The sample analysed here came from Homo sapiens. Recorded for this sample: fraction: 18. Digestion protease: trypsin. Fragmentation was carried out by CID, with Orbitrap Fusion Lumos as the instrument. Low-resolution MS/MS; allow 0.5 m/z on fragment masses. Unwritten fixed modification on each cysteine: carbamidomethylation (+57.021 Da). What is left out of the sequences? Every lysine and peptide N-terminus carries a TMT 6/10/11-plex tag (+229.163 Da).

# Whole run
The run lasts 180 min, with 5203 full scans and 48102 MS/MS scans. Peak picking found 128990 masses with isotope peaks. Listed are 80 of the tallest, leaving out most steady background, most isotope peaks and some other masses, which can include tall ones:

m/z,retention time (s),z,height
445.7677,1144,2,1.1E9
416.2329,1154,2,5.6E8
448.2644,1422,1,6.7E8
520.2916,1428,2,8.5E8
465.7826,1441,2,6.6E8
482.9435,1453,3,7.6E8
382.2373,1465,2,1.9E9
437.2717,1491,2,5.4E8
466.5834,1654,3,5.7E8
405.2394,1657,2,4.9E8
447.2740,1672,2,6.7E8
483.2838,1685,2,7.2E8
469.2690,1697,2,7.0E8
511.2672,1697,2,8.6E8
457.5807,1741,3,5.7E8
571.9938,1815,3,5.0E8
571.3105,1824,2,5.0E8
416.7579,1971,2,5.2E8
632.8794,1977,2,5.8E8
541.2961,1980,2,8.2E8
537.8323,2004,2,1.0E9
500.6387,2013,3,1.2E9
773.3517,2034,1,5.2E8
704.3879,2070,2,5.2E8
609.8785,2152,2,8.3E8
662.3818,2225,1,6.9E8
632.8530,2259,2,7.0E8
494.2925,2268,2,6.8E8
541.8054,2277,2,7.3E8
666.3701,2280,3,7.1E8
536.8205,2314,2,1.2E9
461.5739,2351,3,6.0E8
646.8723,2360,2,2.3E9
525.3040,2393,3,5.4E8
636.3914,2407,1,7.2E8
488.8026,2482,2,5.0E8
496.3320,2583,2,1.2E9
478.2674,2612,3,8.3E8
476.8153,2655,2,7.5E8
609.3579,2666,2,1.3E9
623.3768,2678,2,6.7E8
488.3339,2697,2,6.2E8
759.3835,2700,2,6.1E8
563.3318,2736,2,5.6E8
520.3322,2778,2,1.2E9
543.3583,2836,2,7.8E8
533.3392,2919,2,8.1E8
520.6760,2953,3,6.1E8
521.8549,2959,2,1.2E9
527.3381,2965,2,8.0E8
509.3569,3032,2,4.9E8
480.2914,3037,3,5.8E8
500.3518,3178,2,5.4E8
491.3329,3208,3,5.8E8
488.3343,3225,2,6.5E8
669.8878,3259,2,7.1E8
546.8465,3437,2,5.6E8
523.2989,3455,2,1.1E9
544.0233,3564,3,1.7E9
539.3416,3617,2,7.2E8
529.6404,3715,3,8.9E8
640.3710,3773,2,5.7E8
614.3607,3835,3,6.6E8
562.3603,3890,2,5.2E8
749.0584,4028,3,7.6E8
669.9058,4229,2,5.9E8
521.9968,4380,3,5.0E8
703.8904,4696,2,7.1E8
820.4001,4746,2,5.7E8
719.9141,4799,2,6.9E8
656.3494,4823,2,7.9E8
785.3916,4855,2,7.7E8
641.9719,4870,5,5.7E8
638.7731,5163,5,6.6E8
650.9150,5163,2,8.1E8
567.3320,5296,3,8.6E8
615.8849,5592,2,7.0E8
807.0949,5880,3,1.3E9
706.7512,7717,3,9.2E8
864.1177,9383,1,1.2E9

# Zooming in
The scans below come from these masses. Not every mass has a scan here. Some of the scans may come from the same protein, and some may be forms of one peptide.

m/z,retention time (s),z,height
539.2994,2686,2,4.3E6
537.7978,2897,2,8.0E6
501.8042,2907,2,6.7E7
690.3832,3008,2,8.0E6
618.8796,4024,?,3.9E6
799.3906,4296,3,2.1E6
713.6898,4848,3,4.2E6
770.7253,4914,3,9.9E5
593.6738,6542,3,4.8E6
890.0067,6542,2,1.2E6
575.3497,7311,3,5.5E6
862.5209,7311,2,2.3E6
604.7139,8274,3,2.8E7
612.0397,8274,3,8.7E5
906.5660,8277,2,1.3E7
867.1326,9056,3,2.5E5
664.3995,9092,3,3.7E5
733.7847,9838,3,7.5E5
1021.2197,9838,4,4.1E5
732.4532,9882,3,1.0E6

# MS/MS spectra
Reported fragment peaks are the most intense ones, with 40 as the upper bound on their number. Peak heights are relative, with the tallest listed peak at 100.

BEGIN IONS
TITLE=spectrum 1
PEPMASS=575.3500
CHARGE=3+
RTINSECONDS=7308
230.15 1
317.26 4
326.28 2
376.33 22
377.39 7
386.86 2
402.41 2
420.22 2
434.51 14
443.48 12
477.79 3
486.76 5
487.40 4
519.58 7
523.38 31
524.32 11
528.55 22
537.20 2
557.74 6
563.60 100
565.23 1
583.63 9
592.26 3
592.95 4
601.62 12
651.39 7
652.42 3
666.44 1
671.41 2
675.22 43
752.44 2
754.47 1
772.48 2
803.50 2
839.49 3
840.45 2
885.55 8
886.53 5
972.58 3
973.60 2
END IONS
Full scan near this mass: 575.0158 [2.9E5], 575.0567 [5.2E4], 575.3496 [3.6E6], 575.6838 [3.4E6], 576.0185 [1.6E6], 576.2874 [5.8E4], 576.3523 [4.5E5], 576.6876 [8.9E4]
Top hit: SLLQTLSTQFK
Confidence: very high
Source protein: Myb-binding protein 1A (MYBBP1A, Q9BQG0)
Assigned peaks: 317.26 -> b1; 376.33 -> y1; 377.39 -> y1 isotope; 386.86 -> b5(2+); 420.22 -> y5(2+); 434.51 -> b6-H2O(2+); 443.48 -> b6(2+); 477.79 -> b7-H2O(2+); 486.76 -> b7(2+); 523.38 -> y2; 524.32 -> y2 isotope; 528.55 -> b8-H2O(2+); 601.62 -> b9(2+); 651.39 -> y3; 652.42 -> y3 isotope; 671.41 -> b4; 675.22 -> b10(2+); 752.44 -> y4; 772.48 -> b5; 839.49 -> y5; 840.45 -> y5 isotope; 885.55 -> b6; 886.53 -> b6 isotope; 972.58 -> b7; 973.60 -> b7 isotope

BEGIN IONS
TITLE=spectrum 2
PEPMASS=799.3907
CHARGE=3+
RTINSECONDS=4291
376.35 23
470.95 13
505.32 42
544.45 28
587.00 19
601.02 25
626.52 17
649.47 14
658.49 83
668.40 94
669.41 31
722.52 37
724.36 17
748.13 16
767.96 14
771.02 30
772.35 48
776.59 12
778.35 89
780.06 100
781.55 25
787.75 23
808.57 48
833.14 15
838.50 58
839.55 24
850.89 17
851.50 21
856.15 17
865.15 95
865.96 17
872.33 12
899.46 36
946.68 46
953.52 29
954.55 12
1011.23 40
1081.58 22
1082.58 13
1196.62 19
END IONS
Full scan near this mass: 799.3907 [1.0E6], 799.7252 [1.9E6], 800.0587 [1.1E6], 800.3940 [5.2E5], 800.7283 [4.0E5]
Top hit: WNGHTDM[Oxidation]IDQDGLYEK
Confidence: very high
Source protein: Prenylcysteine oxidase 1 (PCYOX1, Q9UHG3)
Assigned peaks: 376.35 -> y1; 470.95 -> b6(2+); 505.32 -> y2; 544.45 -> b7(2+); 601.02 -> b8(2+); 649.47 -> b9-H2O(2+); 658.49 -> b9(2+); 668.40 -> y3; 669.41 -> y3 isotope; 722.52 -> b10(2+); 724.36 -> b4; 771.02 -> b11-H2O(2+); 780.06 -> b11(2+); 781.55 -> y4; 808.57 -> b12(2+); 838.50 -> y5; 839.55 -> y5 isotope; 856.15 -> b13-H2O(2+); 865.15 -> b13(2+); 946.68 -> b14(2+); 953.52 -> y6; 954.55 -> y6 isotope; 1011.23 -> b15(2+); 1081.58 -> y7; 1082.58 -> y7 isotope; 1196.62 -> y8

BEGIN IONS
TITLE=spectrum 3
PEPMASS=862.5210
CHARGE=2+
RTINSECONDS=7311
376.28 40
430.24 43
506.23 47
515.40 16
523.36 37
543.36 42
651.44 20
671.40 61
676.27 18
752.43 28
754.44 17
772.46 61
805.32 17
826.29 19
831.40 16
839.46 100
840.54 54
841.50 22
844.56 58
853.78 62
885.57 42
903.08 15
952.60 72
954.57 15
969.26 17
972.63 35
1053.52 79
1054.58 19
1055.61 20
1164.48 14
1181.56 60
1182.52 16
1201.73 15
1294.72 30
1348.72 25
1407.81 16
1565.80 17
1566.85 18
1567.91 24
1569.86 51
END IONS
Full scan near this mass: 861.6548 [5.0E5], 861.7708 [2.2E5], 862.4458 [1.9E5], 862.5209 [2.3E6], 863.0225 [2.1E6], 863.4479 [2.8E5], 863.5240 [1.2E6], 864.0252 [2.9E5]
The same neutral mass as scan 1, in a different charge state and at about the same time. The peaks in common include that scan's b5, b6, b7, y1, y2, y3, y4 and y5.
Top hit: SLLQTLSTQFK
Confidence: very high
Source protein: Myb-binding protein 1A (MYBBP1A, Q9BQG0)
Assigned peaks: 376.28 -> y1; 430.24 -> b2; 515.40 -> a3; 523.36 -> y2; 543.36 -> b3; 651.44 -> y3; 671.40 -> b4; 752.43 -> y4; 754.44 -> b5-H2O; 772.46 -> b5; 839.46 -> y5; 840.54 -> y5 isotope; 853.78 -> precursor-H2O(2+); 885.57 -> b6; 952.60 -> y6; 954.57 -> b7-H2O; 972.63 -> b7; 1053.52 -> y7; 1054.58 -> y7 isotope; 1055.61 -> b8-H2O; 1181.56 -> y8; 1182.52 -> y8 isotope; 1201.73 -> b9; 1294.72 -> y9; 1348.72 -> b10; 1407.81 -> y10

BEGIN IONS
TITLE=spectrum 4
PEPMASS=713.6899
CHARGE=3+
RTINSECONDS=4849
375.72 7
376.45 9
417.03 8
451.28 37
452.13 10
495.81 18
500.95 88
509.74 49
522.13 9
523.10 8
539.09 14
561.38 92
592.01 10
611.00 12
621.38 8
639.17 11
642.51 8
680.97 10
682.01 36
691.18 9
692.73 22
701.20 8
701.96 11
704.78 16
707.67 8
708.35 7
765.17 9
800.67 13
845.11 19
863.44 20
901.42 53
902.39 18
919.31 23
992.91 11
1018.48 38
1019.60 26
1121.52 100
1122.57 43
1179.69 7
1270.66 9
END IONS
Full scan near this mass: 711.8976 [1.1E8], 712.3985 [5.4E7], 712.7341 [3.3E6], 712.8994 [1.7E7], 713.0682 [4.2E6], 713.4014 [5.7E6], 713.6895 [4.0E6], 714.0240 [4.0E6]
Top hit: IYDPGGSVPSGEASAAFER
Confidence: high
Source protein: TNFAIP3-interacting protein 1 (TNIP1, Q15025)
Assigned peaks: 376.45 -> y7(2+); 451.28 -> y3; 452.13 -> y3 isotope; 509.74 -> b8(2+); 522.13 -> y4; 561.38 -> y11(2+); 611.00 -> y12(2+); 621.38 -> b3; 707.67 -> precursor-H2O(3+); 845.11 -> b16(2+); 863.44 -> y8-NH3; 901.42 -> b7-H2O; 902.39 -> b7-H2O isotope; 919.31 -> b7; 1018.48 -> b8; 1019.60 -> b8 isotope; 1121.52 -> y11; 1122.57 -> y11 isotope

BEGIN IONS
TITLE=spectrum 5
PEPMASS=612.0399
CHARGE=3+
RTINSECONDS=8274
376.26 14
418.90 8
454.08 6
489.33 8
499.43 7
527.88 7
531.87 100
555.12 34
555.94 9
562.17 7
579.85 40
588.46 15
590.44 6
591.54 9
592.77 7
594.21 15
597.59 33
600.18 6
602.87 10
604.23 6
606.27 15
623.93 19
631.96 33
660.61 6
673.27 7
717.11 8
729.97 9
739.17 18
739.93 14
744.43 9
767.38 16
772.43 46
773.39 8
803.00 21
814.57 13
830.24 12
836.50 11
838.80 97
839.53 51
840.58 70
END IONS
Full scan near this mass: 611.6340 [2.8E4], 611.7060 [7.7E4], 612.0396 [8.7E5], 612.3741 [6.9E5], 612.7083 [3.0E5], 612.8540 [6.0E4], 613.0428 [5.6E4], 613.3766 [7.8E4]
Top hit: ATLQEILPEVLK with a sodium ion in place of a proton (+21.982 Da); the site is not settled
Confidence: high
Source protein: Myb-binding protein 1A (MYBBP1A, Q9BQG0)
Assigned peaks: 376.26 -> y1; 418.90 -> y5(2+); 489.33 -> y2; 531.87 -> y7(2+); 588.46 -> y3; 606.27 -> precursor-H2O(3+); 623.93 -> b9(2+); 660.61 -> y9(2+); 717.11 -> y10(2+); 729.97 -> b11(2+); 744.43 -> a5; 767.38 -> y11(2+); 772.43 -> b5; 773.39 -> b5 isotope; 836.50 -> y5

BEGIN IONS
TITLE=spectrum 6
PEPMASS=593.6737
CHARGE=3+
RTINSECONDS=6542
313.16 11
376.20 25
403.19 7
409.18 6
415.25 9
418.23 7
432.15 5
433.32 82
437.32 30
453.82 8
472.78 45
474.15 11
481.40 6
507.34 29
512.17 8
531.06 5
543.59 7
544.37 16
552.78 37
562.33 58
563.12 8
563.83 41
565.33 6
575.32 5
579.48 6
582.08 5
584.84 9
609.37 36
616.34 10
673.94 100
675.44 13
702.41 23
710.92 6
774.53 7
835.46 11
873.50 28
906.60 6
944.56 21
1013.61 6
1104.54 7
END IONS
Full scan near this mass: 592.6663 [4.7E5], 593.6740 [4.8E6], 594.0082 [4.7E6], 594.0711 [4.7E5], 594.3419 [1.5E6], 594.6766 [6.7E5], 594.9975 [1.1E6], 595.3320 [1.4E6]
Top hit: TTLASAVACLEGK
Confidence: very high
Source protein: BRCA1-associated protein (BRAP, Q7Z569)
Assigned peaks: 376.20 -> y1; 415.25 -> y2-H2O; 418.23 -> y5(2+); 432.15 -> b2; 433.32 -> y2; 437.32 -> b7(2+); 453.82 -> y6(2+); 472.78 -> b8(2+); 544.37 -> y3-H2O; 552.78 -> b9(2+); 562.33 -> y3; 609.37 -> b10(2+); 616.34 -> b4; 673.94 -> b11(2+); 675.44 -> y4; 702.41 -> b12(2+); 774.53 -> b6; 835.46 -> y5; 873.50 -> b7; 906.60 -> y6; 944.56 -> b8; 1104.54 -> b9

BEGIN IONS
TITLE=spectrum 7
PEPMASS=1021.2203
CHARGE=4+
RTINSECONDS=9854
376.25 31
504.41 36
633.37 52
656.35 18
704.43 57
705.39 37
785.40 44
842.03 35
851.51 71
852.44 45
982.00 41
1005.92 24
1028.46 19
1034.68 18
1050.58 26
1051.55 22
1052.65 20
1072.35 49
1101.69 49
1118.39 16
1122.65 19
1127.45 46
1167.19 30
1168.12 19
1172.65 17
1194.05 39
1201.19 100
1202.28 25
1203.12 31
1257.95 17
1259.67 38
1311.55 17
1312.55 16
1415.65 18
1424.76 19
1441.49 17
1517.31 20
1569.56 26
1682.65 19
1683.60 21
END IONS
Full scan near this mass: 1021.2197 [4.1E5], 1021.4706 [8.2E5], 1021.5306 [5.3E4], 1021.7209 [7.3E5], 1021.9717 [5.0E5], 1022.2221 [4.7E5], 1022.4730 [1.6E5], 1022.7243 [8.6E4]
Top hit: ALGGEDS[Phospho]ENEEELGDEAM[Oxidation]MALDQSLASLFAEQK
Confidence: low
Alternatives: ALGGEDS[Phospho]ENEEELGDEAMM[Oxidation]ALDQSLASLFAEQK (very low)
The doubt is over which residue is modified.
Source protein: Myb-binding protein 1A (MYBBP1A, Q9BQG0), if the peptide is right
Assigned peaks (best match): 376.25 -> y1; 504.41 -> y2; 633.37 -> y3; 656.35 -> b10(2+); 704.43 -> y4; 785.40 -> b12(2+); 842.03 -> b13(2+); 851.51 -> y5; 852.44 -> y5 isotope; 1051.55 -> y7; 1101.69 -> b18(2+); 1118.39 -> b19-H3PO4(2+); 1122.65 -> y8; 1167.19 -> b19(2+); 1311.55 -> b10; 1312.55 -> b10 isotope; 1569.56 -> b12; 1682.65 -> b13; 1683.60 -> b13 isotope

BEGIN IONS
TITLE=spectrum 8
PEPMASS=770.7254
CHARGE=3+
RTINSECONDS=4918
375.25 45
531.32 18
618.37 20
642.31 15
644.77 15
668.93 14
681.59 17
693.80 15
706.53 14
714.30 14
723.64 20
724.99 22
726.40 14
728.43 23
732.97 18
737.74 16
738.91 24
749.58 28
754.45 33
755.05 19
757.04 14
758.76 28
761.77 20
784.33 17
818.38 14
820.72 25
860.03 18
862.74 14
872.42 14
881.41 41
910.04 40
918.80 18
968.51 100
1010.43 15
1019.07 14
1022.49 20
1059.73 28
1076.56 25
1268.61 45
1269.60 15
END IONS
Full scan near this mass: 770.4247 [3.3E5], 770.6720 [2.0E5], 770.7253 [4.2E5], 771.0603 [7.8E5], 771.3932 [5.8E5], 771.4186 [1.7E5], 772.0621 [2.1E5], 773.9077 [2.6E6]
Top hit: TTLENCVLQCETTGVTVR
Confidence: high
Source protein: SHC SH2 domain-binding protein 1 (SHCBP1, Q8NEM2)
Assigned peaks: 375.25 -> y3; 531.32 -> y5; 644.77 -> b9(2+); 724.99 -> b10(2+); 761.77 -> y13(2+); 881.41 -> b13-H2O(2+); 910.04 -> b14-H2O(2+); 918.80 -> b14(2+); 968.51 -> b15(2+); 1019.07 -> b16(2+); 1022.49 -> y9; 1059.73 -> b17-H2O(2+)

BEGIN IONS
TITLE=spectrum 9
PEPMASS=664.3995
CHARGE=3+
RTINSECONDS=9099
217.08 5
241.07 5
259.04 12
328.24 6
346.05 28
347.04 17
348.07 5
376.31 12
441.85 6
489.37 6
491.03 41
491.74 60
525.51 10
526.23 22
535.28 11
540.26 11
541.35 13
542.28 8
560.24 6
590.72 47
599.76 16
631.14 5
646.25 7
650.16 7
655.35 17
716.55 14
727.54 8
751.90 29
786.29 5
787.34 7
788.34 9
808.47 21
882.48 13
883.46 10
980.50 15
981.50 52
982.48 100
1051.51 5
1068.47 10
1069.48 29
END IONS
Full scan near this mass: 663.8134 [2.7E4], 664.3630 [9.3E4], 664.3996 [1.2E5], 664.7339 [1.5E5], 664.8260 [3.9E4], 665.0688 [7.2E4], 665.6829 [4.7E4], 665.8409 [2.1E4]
Top hit: VLVEITDVDFAALK
Confidence: high
Source protein: SHC SH2 domain-binding protein 1 (SHCBP1, Q8NEM2)
Assigned peaks: 376.31 -> y1; 489.37 -> y2; 541.35 -> b3; 560.24 -> y3; 716.55 -> b11(2+); 751.90 -> b12(2+); 808.47 -> b13(2+); 981.50 -> b7-H2O

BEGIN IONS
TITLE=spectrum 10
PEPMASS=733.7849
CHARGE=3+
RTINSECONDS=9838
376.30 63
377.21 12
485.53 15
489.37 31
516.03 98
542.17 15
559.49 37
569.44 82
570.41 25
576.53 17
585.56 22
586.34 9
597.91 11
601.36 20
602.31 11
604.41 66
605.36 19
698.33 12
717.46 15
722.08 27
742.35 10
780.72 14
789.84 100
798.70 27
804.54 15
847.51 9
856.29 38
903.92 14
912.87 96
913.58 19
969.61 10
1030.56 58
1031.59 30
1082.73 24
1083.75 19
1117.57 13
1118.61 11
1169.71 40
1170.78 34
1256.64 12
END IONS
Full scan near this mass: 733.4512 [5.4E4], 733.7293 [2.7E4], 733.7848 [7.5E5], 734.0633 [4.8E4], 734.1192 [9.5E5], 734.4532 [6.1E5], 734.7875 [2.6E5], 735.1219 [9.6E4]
Top hit: ILIPW[Trp->Kynurenin]LLSPESLDIK
Confidence: high
Source protein: Atlastin-1 (ATL1, Q8WXF7)
Assigned peaks: 376.30 -> y1; 377.21 -> y1 isotope; 485.53 -> b6(2+); 489.37 -> y2; 516.03 -> y7(2+); 542.17 -> b7(2+); 559.49 -> y8(2+); 569.44 -> b3; 570.41 -> b3 isotope; 576.53 -> b8-H2O(2+); 585.56 -> b8(2+); 604.41 -> y3; 605.36 -> y3 isotope; 698.33 -> b10(2+); 717.46 -> y4; 742.35 -> b11(2+); 798.70 -> b12(2+); 804.54 -> y5; 856.29 -> b13(2+); 912.87 -> b14(2+); 969.61 -> b6; 1030.56 -> y7; 1031.59 -> y7 isotope; 1082.73 -> b7; 1083.75 -> b7 isotope; 1117.57 -> y8; 1118.61 -> y8 isotope; 1169.71 -> b8; 1170.78 -> b8 isotope

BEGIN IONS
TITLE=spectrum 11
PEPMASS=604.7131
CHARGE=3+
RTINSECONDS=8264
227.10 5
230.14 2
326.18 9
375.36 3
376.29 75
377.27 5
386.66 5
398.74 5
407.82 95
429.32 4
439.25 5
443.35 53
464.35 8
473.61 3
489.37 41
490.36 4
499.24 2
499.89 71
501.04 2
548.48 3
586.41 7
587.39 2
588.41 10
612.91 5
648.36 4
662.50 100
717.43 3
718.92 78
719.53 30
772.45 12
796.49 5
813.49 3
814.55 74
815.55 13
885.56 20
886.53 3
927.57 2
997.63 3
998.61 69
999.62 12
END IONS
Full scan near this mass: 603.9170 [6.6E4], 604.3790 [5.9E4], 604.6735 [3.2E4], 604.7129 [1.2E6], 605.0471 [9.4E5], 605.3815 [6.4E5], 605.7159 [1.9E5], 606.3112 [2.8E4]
Compared with scan 5, the neutral mass is about 21.98 Da lighter. Recurring here: that scan's b5, y1, y2 and y3. Moved by the same mass, divided by the ion's charge: scan 5's b9(2+) to 612.91, b11(2+) to 718.92, y5 to 814.55, y5(2+) to 407.82.
Top hit: ATLQEILPEVLK
Confidence: very high
Source protein: Myb-binding protein 1A (MYBBP1A, Q9BQG0)
Assigned peaks: 376.29 -> y1; 377.27 -> y1 isotope; 407.82 -> y5(2+); 443.35 -> b6(2+); 464.35 -> y6(2+); 489.37 -> y2; 490.36 -> y2 isotope; 499.89 -> b7(2+); 548.48 -> b8(2+); 588.41 -> y3; 612.91 -> b9(2+); 662.50 -> b10(2+); 717.43 -> y4; 718.92 -> b11(2+); 772.45 -> b5; 796.49 -> y5-H2O; 814.55 -> y5; 815.55 -> y5 isotope; 885.56 -> b6; 886.53 -> b6 isotope; 927.57 -> y6; 998.61 -> b7; 999.62 -> b7 isotope

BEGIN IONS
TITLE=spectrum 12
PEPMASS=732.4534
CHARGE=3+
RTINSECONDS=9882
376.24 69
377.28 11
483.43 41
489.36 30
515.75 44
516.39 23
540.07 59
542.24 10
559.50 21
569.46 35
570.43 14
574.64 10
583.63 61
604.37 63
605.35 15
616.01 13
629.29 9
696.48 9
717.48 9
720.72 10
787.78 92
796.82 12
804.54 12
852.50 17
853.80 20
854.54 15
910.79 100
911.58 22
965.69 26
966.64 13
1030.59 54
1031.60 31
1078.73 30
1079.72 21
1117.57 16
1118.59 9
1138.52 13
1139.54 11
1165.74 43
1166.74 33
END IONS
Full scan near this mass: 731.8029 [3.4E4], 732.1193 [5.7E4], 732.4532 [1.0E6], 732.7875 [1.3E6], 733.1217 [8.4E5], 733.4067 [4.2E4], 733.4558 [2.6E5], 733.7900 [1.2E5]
Against scan 10, the neutral mass is about 3.99 Da lighter. Recurring here: that scan's y2, y3, y4, y5, y7, y7(2+), y8 and y8(2+). Moved by the same mass, divided by the ion's charge: that scan's b6 to 965.69, b6(2+) to 483.43, b7 to 1078.73, b7(2+) to 540.07, b8 to 1165.74.
Top hit: ILIPWLLSPESLDIK
Confidence: very high
Source protein: Atlastin-1 (ATL1, Q8WXF7)
Assigned peaks: 376.24 -> y1; 377.28 -> y1 isotope; 483.43 -> b6(2+); 489.36 -> y2; 515.75 -> y7(2+); 540.07 -> b7(2+); 559.50 -> y8(2+); 569.46 -> b3; 570.43 -> b3 isotope; 583.63 -> b8(2+); 604.37 -> y3; 605.35 -> y3 isotope; 616.01 -> y9(2+); 696.48 -> b10(2+); 717.48 -> y4; 796.82 -> b12(2+); 804.54 -> y5; 852.50 -> b5; 910.79 -> b14(2+); 965.69 -> b6; 966.64 -> b6 isotope; 1030.59 -> y7; 1031.60 -> y7 isotope; 1078.73 -> b7; 1079.72 -> b7 isotope; 1117.57 -> y8; 1118.59 -> y8 isotope; 1165.74 -> b8; 1166.74 -> b8 isotope

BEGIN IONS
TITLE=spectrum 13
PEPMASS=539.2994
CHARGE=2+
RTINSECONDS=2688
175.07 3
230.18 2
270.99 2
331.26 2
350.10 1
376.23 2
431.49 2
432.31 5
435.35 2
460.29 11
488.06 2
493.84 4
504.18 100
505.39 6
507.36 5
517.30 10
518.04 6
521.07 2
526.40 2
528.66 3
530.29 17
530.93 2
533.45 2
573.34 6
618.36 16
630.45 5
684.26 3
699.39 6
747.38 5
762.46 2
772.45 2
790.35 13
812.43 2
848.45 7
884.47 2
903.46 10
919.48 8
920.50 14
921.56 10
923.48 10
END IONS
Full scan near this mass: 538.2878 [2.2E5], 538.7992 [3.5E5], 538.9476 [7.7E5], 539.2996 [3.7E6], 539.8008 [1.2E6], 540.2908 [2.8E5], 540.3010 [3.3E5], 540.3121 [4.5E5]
Top hit: TELGCLR
Confidence: very high
Source protein: Retinoic acid receptor RXR-beta (RXRB, P28702) (or a close relative)
Assigned peaks: 175.07 -> y1; 331.26 -> b1; 432.31 -> a2; 460.29 -> b2; 530.29 -> precursor-H2O(2+); 573.34 -> b3; 618.36 -> y5; 630.45 -> b4; 747.38 -> y6; 772.45 -> b5-H2O; 790.35 -> b5; 903.46 -> b6

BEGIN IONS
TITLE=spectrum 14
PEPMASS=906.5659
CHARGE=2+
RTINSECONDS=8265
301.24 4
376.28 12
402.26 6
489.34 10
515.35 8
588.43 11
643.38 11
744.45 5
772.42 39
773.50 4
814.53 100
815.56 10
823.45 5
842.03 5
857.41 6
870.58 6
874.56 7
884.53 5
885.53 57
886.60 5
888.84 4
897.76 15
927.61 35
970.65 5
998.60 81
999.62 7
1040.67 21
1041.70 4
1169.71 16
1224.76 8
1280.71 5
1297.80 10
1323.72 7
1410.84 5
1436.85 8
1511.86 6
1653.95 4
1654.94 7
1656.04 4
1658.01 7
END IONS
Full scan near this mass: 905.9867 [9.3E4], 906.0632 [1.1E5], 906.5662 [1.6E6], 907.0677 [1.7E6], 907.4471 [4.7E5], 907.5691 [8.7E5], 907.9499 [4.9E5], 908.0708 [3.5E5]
The same neutral mass as scan 11, in a different charge state and at about the same time. Shared peaks include that scan's b5, b6, b7, y1, y2, y3, y5 and y6.
Top hit: ATLQEILPEVLK
Confidence: very high
Source protein: Myb-binding protein 1A (MYBBP1A, Q9BQG0)
Assigned peaks: 301.24 -> b1; 376.28 -> y1; 402.26 -> b2; 489.34 -> y2; 515.35 -> b3; 588.43 -> y3; 643.38 -> b4; 744.45 -> a5; 772.42 -> b5; 773.50 -> b5 isotope; 814.53 -> y5; 815.56 -> y5 isotope; 885.53 -> b6; 886.60 -> b6 isotope; 897.76 -> precursor-H2O(2+); 927.61 -> y6; 970.65 -> a7; 998.60 -> b7; 999.62 -> b7 isotope; 1040.67 -> y7; 1041.70 -> y7 isotope; 1169.71 -> y8; 1224.76 -> b9; 1280.71 -> y9-NH3; 1297.80 -> y9; 1323.72 -> b10; 1410.84 -> y10; 1436.85 -> b11; 1511.86 -> y11

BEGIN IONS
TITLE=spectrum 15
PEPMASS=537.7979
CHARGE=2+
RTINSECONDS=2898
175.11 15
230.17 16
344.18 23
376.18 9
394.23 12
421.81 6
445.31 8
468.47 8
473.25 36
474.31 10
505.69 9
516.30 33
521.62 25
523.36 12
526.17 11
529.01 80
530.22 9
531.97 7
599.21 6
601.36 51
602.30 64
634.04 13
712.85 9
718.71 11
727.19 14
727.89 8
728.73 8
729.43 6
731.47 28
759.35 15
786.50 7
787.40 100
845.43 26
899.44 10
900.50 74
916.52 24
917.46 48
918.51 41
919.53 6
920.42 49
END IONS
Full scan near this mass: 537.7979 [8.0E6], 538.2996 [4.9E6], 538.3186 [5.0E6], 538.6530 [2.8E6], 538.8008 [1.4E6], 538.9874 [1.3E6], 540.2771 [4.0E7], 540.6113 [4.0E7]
Top hit: NEGAWLR
Confidence: very high
Source protein: DNA excision repair protein ERCC-6-like (ERCC6L, Q2NKX8)
Assigned peaks: 175.11 -> y1; 344.18 -> b1; 445.31 -> a2; 473.25 -> b2; 474.31 -> y3; 529.01 -> precursor-H2O(2+); 601.36 -> b4; 602.30 -> y5; 731.47 -> y6; 787.40 -> b5; 900.50 -> b6

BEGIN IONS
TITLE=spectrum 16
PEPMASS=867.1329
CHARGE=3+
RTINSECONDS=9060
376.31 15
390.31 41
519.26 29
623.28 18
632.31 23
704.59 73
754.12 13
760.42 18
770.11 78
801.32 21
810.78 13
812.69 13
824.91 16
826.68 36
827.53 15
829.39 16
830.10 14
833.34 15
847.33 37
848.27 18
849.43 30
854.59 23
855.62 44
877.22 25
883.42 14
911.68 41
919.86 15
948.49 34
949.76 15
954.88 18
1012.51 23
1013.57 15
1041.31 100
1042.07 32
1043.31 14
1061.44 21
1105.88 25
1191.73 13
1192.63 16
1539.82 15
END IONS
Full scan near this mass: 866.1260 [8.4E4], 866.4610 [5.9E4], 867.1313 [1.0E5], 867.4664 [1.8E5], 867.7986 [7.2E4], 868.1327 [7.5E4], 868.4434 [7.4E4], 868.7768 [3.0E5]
Top hit: IDALQLEYSYLLTSQLESQR
Confidence: very high
Source protein: BRCA1-associated protein (BRAP, Q7Z569)
Assigned peaks: 390.31 -> y3; 519.26 -> y4; 632.31 -> y5; 704.59 -> b10-H2O(2+); 760.42 -> y6; 770.11 -> b11(2+); 826.68 -> b12(2+); 829.39 -> y7-H2O; 847.33 -> y7; 848.27 -> y7 isotope; 877.22 -> b13(2+); 883.42 -> b6; 911.68 -> b14-H2O(2+); 948.49 -> y8; 1012.51 -> b7; 1013.57 -> b7 isotope; 1041.31 -> b16(2+); 1061.44 -> y9; 1105.88 -> b17(2+)

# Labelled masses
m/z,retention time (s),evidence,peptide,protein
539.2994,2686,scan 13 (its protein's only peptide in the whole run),TELGCLR,RXRB (or a close relative) (rests on one peptide)
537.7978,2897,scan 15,NEGAWLR,ERCC6L
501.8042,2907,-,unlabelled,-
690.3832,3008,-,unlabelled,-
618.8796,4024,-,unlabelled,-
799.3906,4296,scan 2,WNGHTDM[Oxidation]IDQDGLYEK,PCYOX1
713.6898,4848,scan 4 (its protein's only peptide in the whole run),IYDPGGSVPSGEASAAFER,TNIP1 (rests on one peptide)
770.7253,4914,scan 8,TTLENCVLQCETTGVTVR,SHCBP1
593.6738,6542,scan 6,TTLASAVACLEGK,BRAP
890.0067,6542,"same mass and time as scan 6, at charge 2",TTLASAVACLEGK,BRAP
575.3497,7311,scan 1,SLLQTLSTQFK,MYBBP1A
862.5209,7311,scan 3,SLLQTLSTQFK,MYBBP1A
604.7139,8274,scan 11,ATLQEILPEVLK,MYBBP1A
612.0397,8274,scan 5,"ATLQEILPEVLK and a sodium ion in place of a proton (+21.982 Da), position not fixed by the fragments",MYBBP1A
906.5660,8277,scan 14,ATLQEILPEVLK,MYBBP1A
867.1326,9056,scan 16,IDALQLEYSYLLTSQLESQR,BRAP
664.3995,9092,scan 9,VLVEITDVDFAALK,SHCBP1
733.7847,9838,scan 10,ILIPW[Trp->Kynurenin]LLSPESLDIK,ATL1
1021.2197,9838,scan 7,ALGGEDS[Phospho]ENEEELGDEAM[Oxidation]MALDQSLASLFAEQK (uncertain),"MYBBP1A, if the peptide is right"
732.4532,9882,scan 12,ILIPWLLSPESLDIK,ATL1

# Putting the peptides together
- Scans 1, 3, 5, 11 and 14: 2 peptides of Myb-binding protein 1A (MYBBP1A, Q9BQG0). These scans cover residues 191-202 and 519-529 of its 1328 residues. Scan 7 may belong here too.
- Scans 6 and 16: 2 peptides of BRCA1-associated protein (BRAP, Q7Z569). These scans cover residues 39-51 and 401-420 of its 592 residues.
- Scans 8 and 9: 2 peptides of SHC SH2 domain-binding protein 1 (SHCBP1, Q8NEM2). These scans cover residues 126-139 and 455-472 of its 672 residues.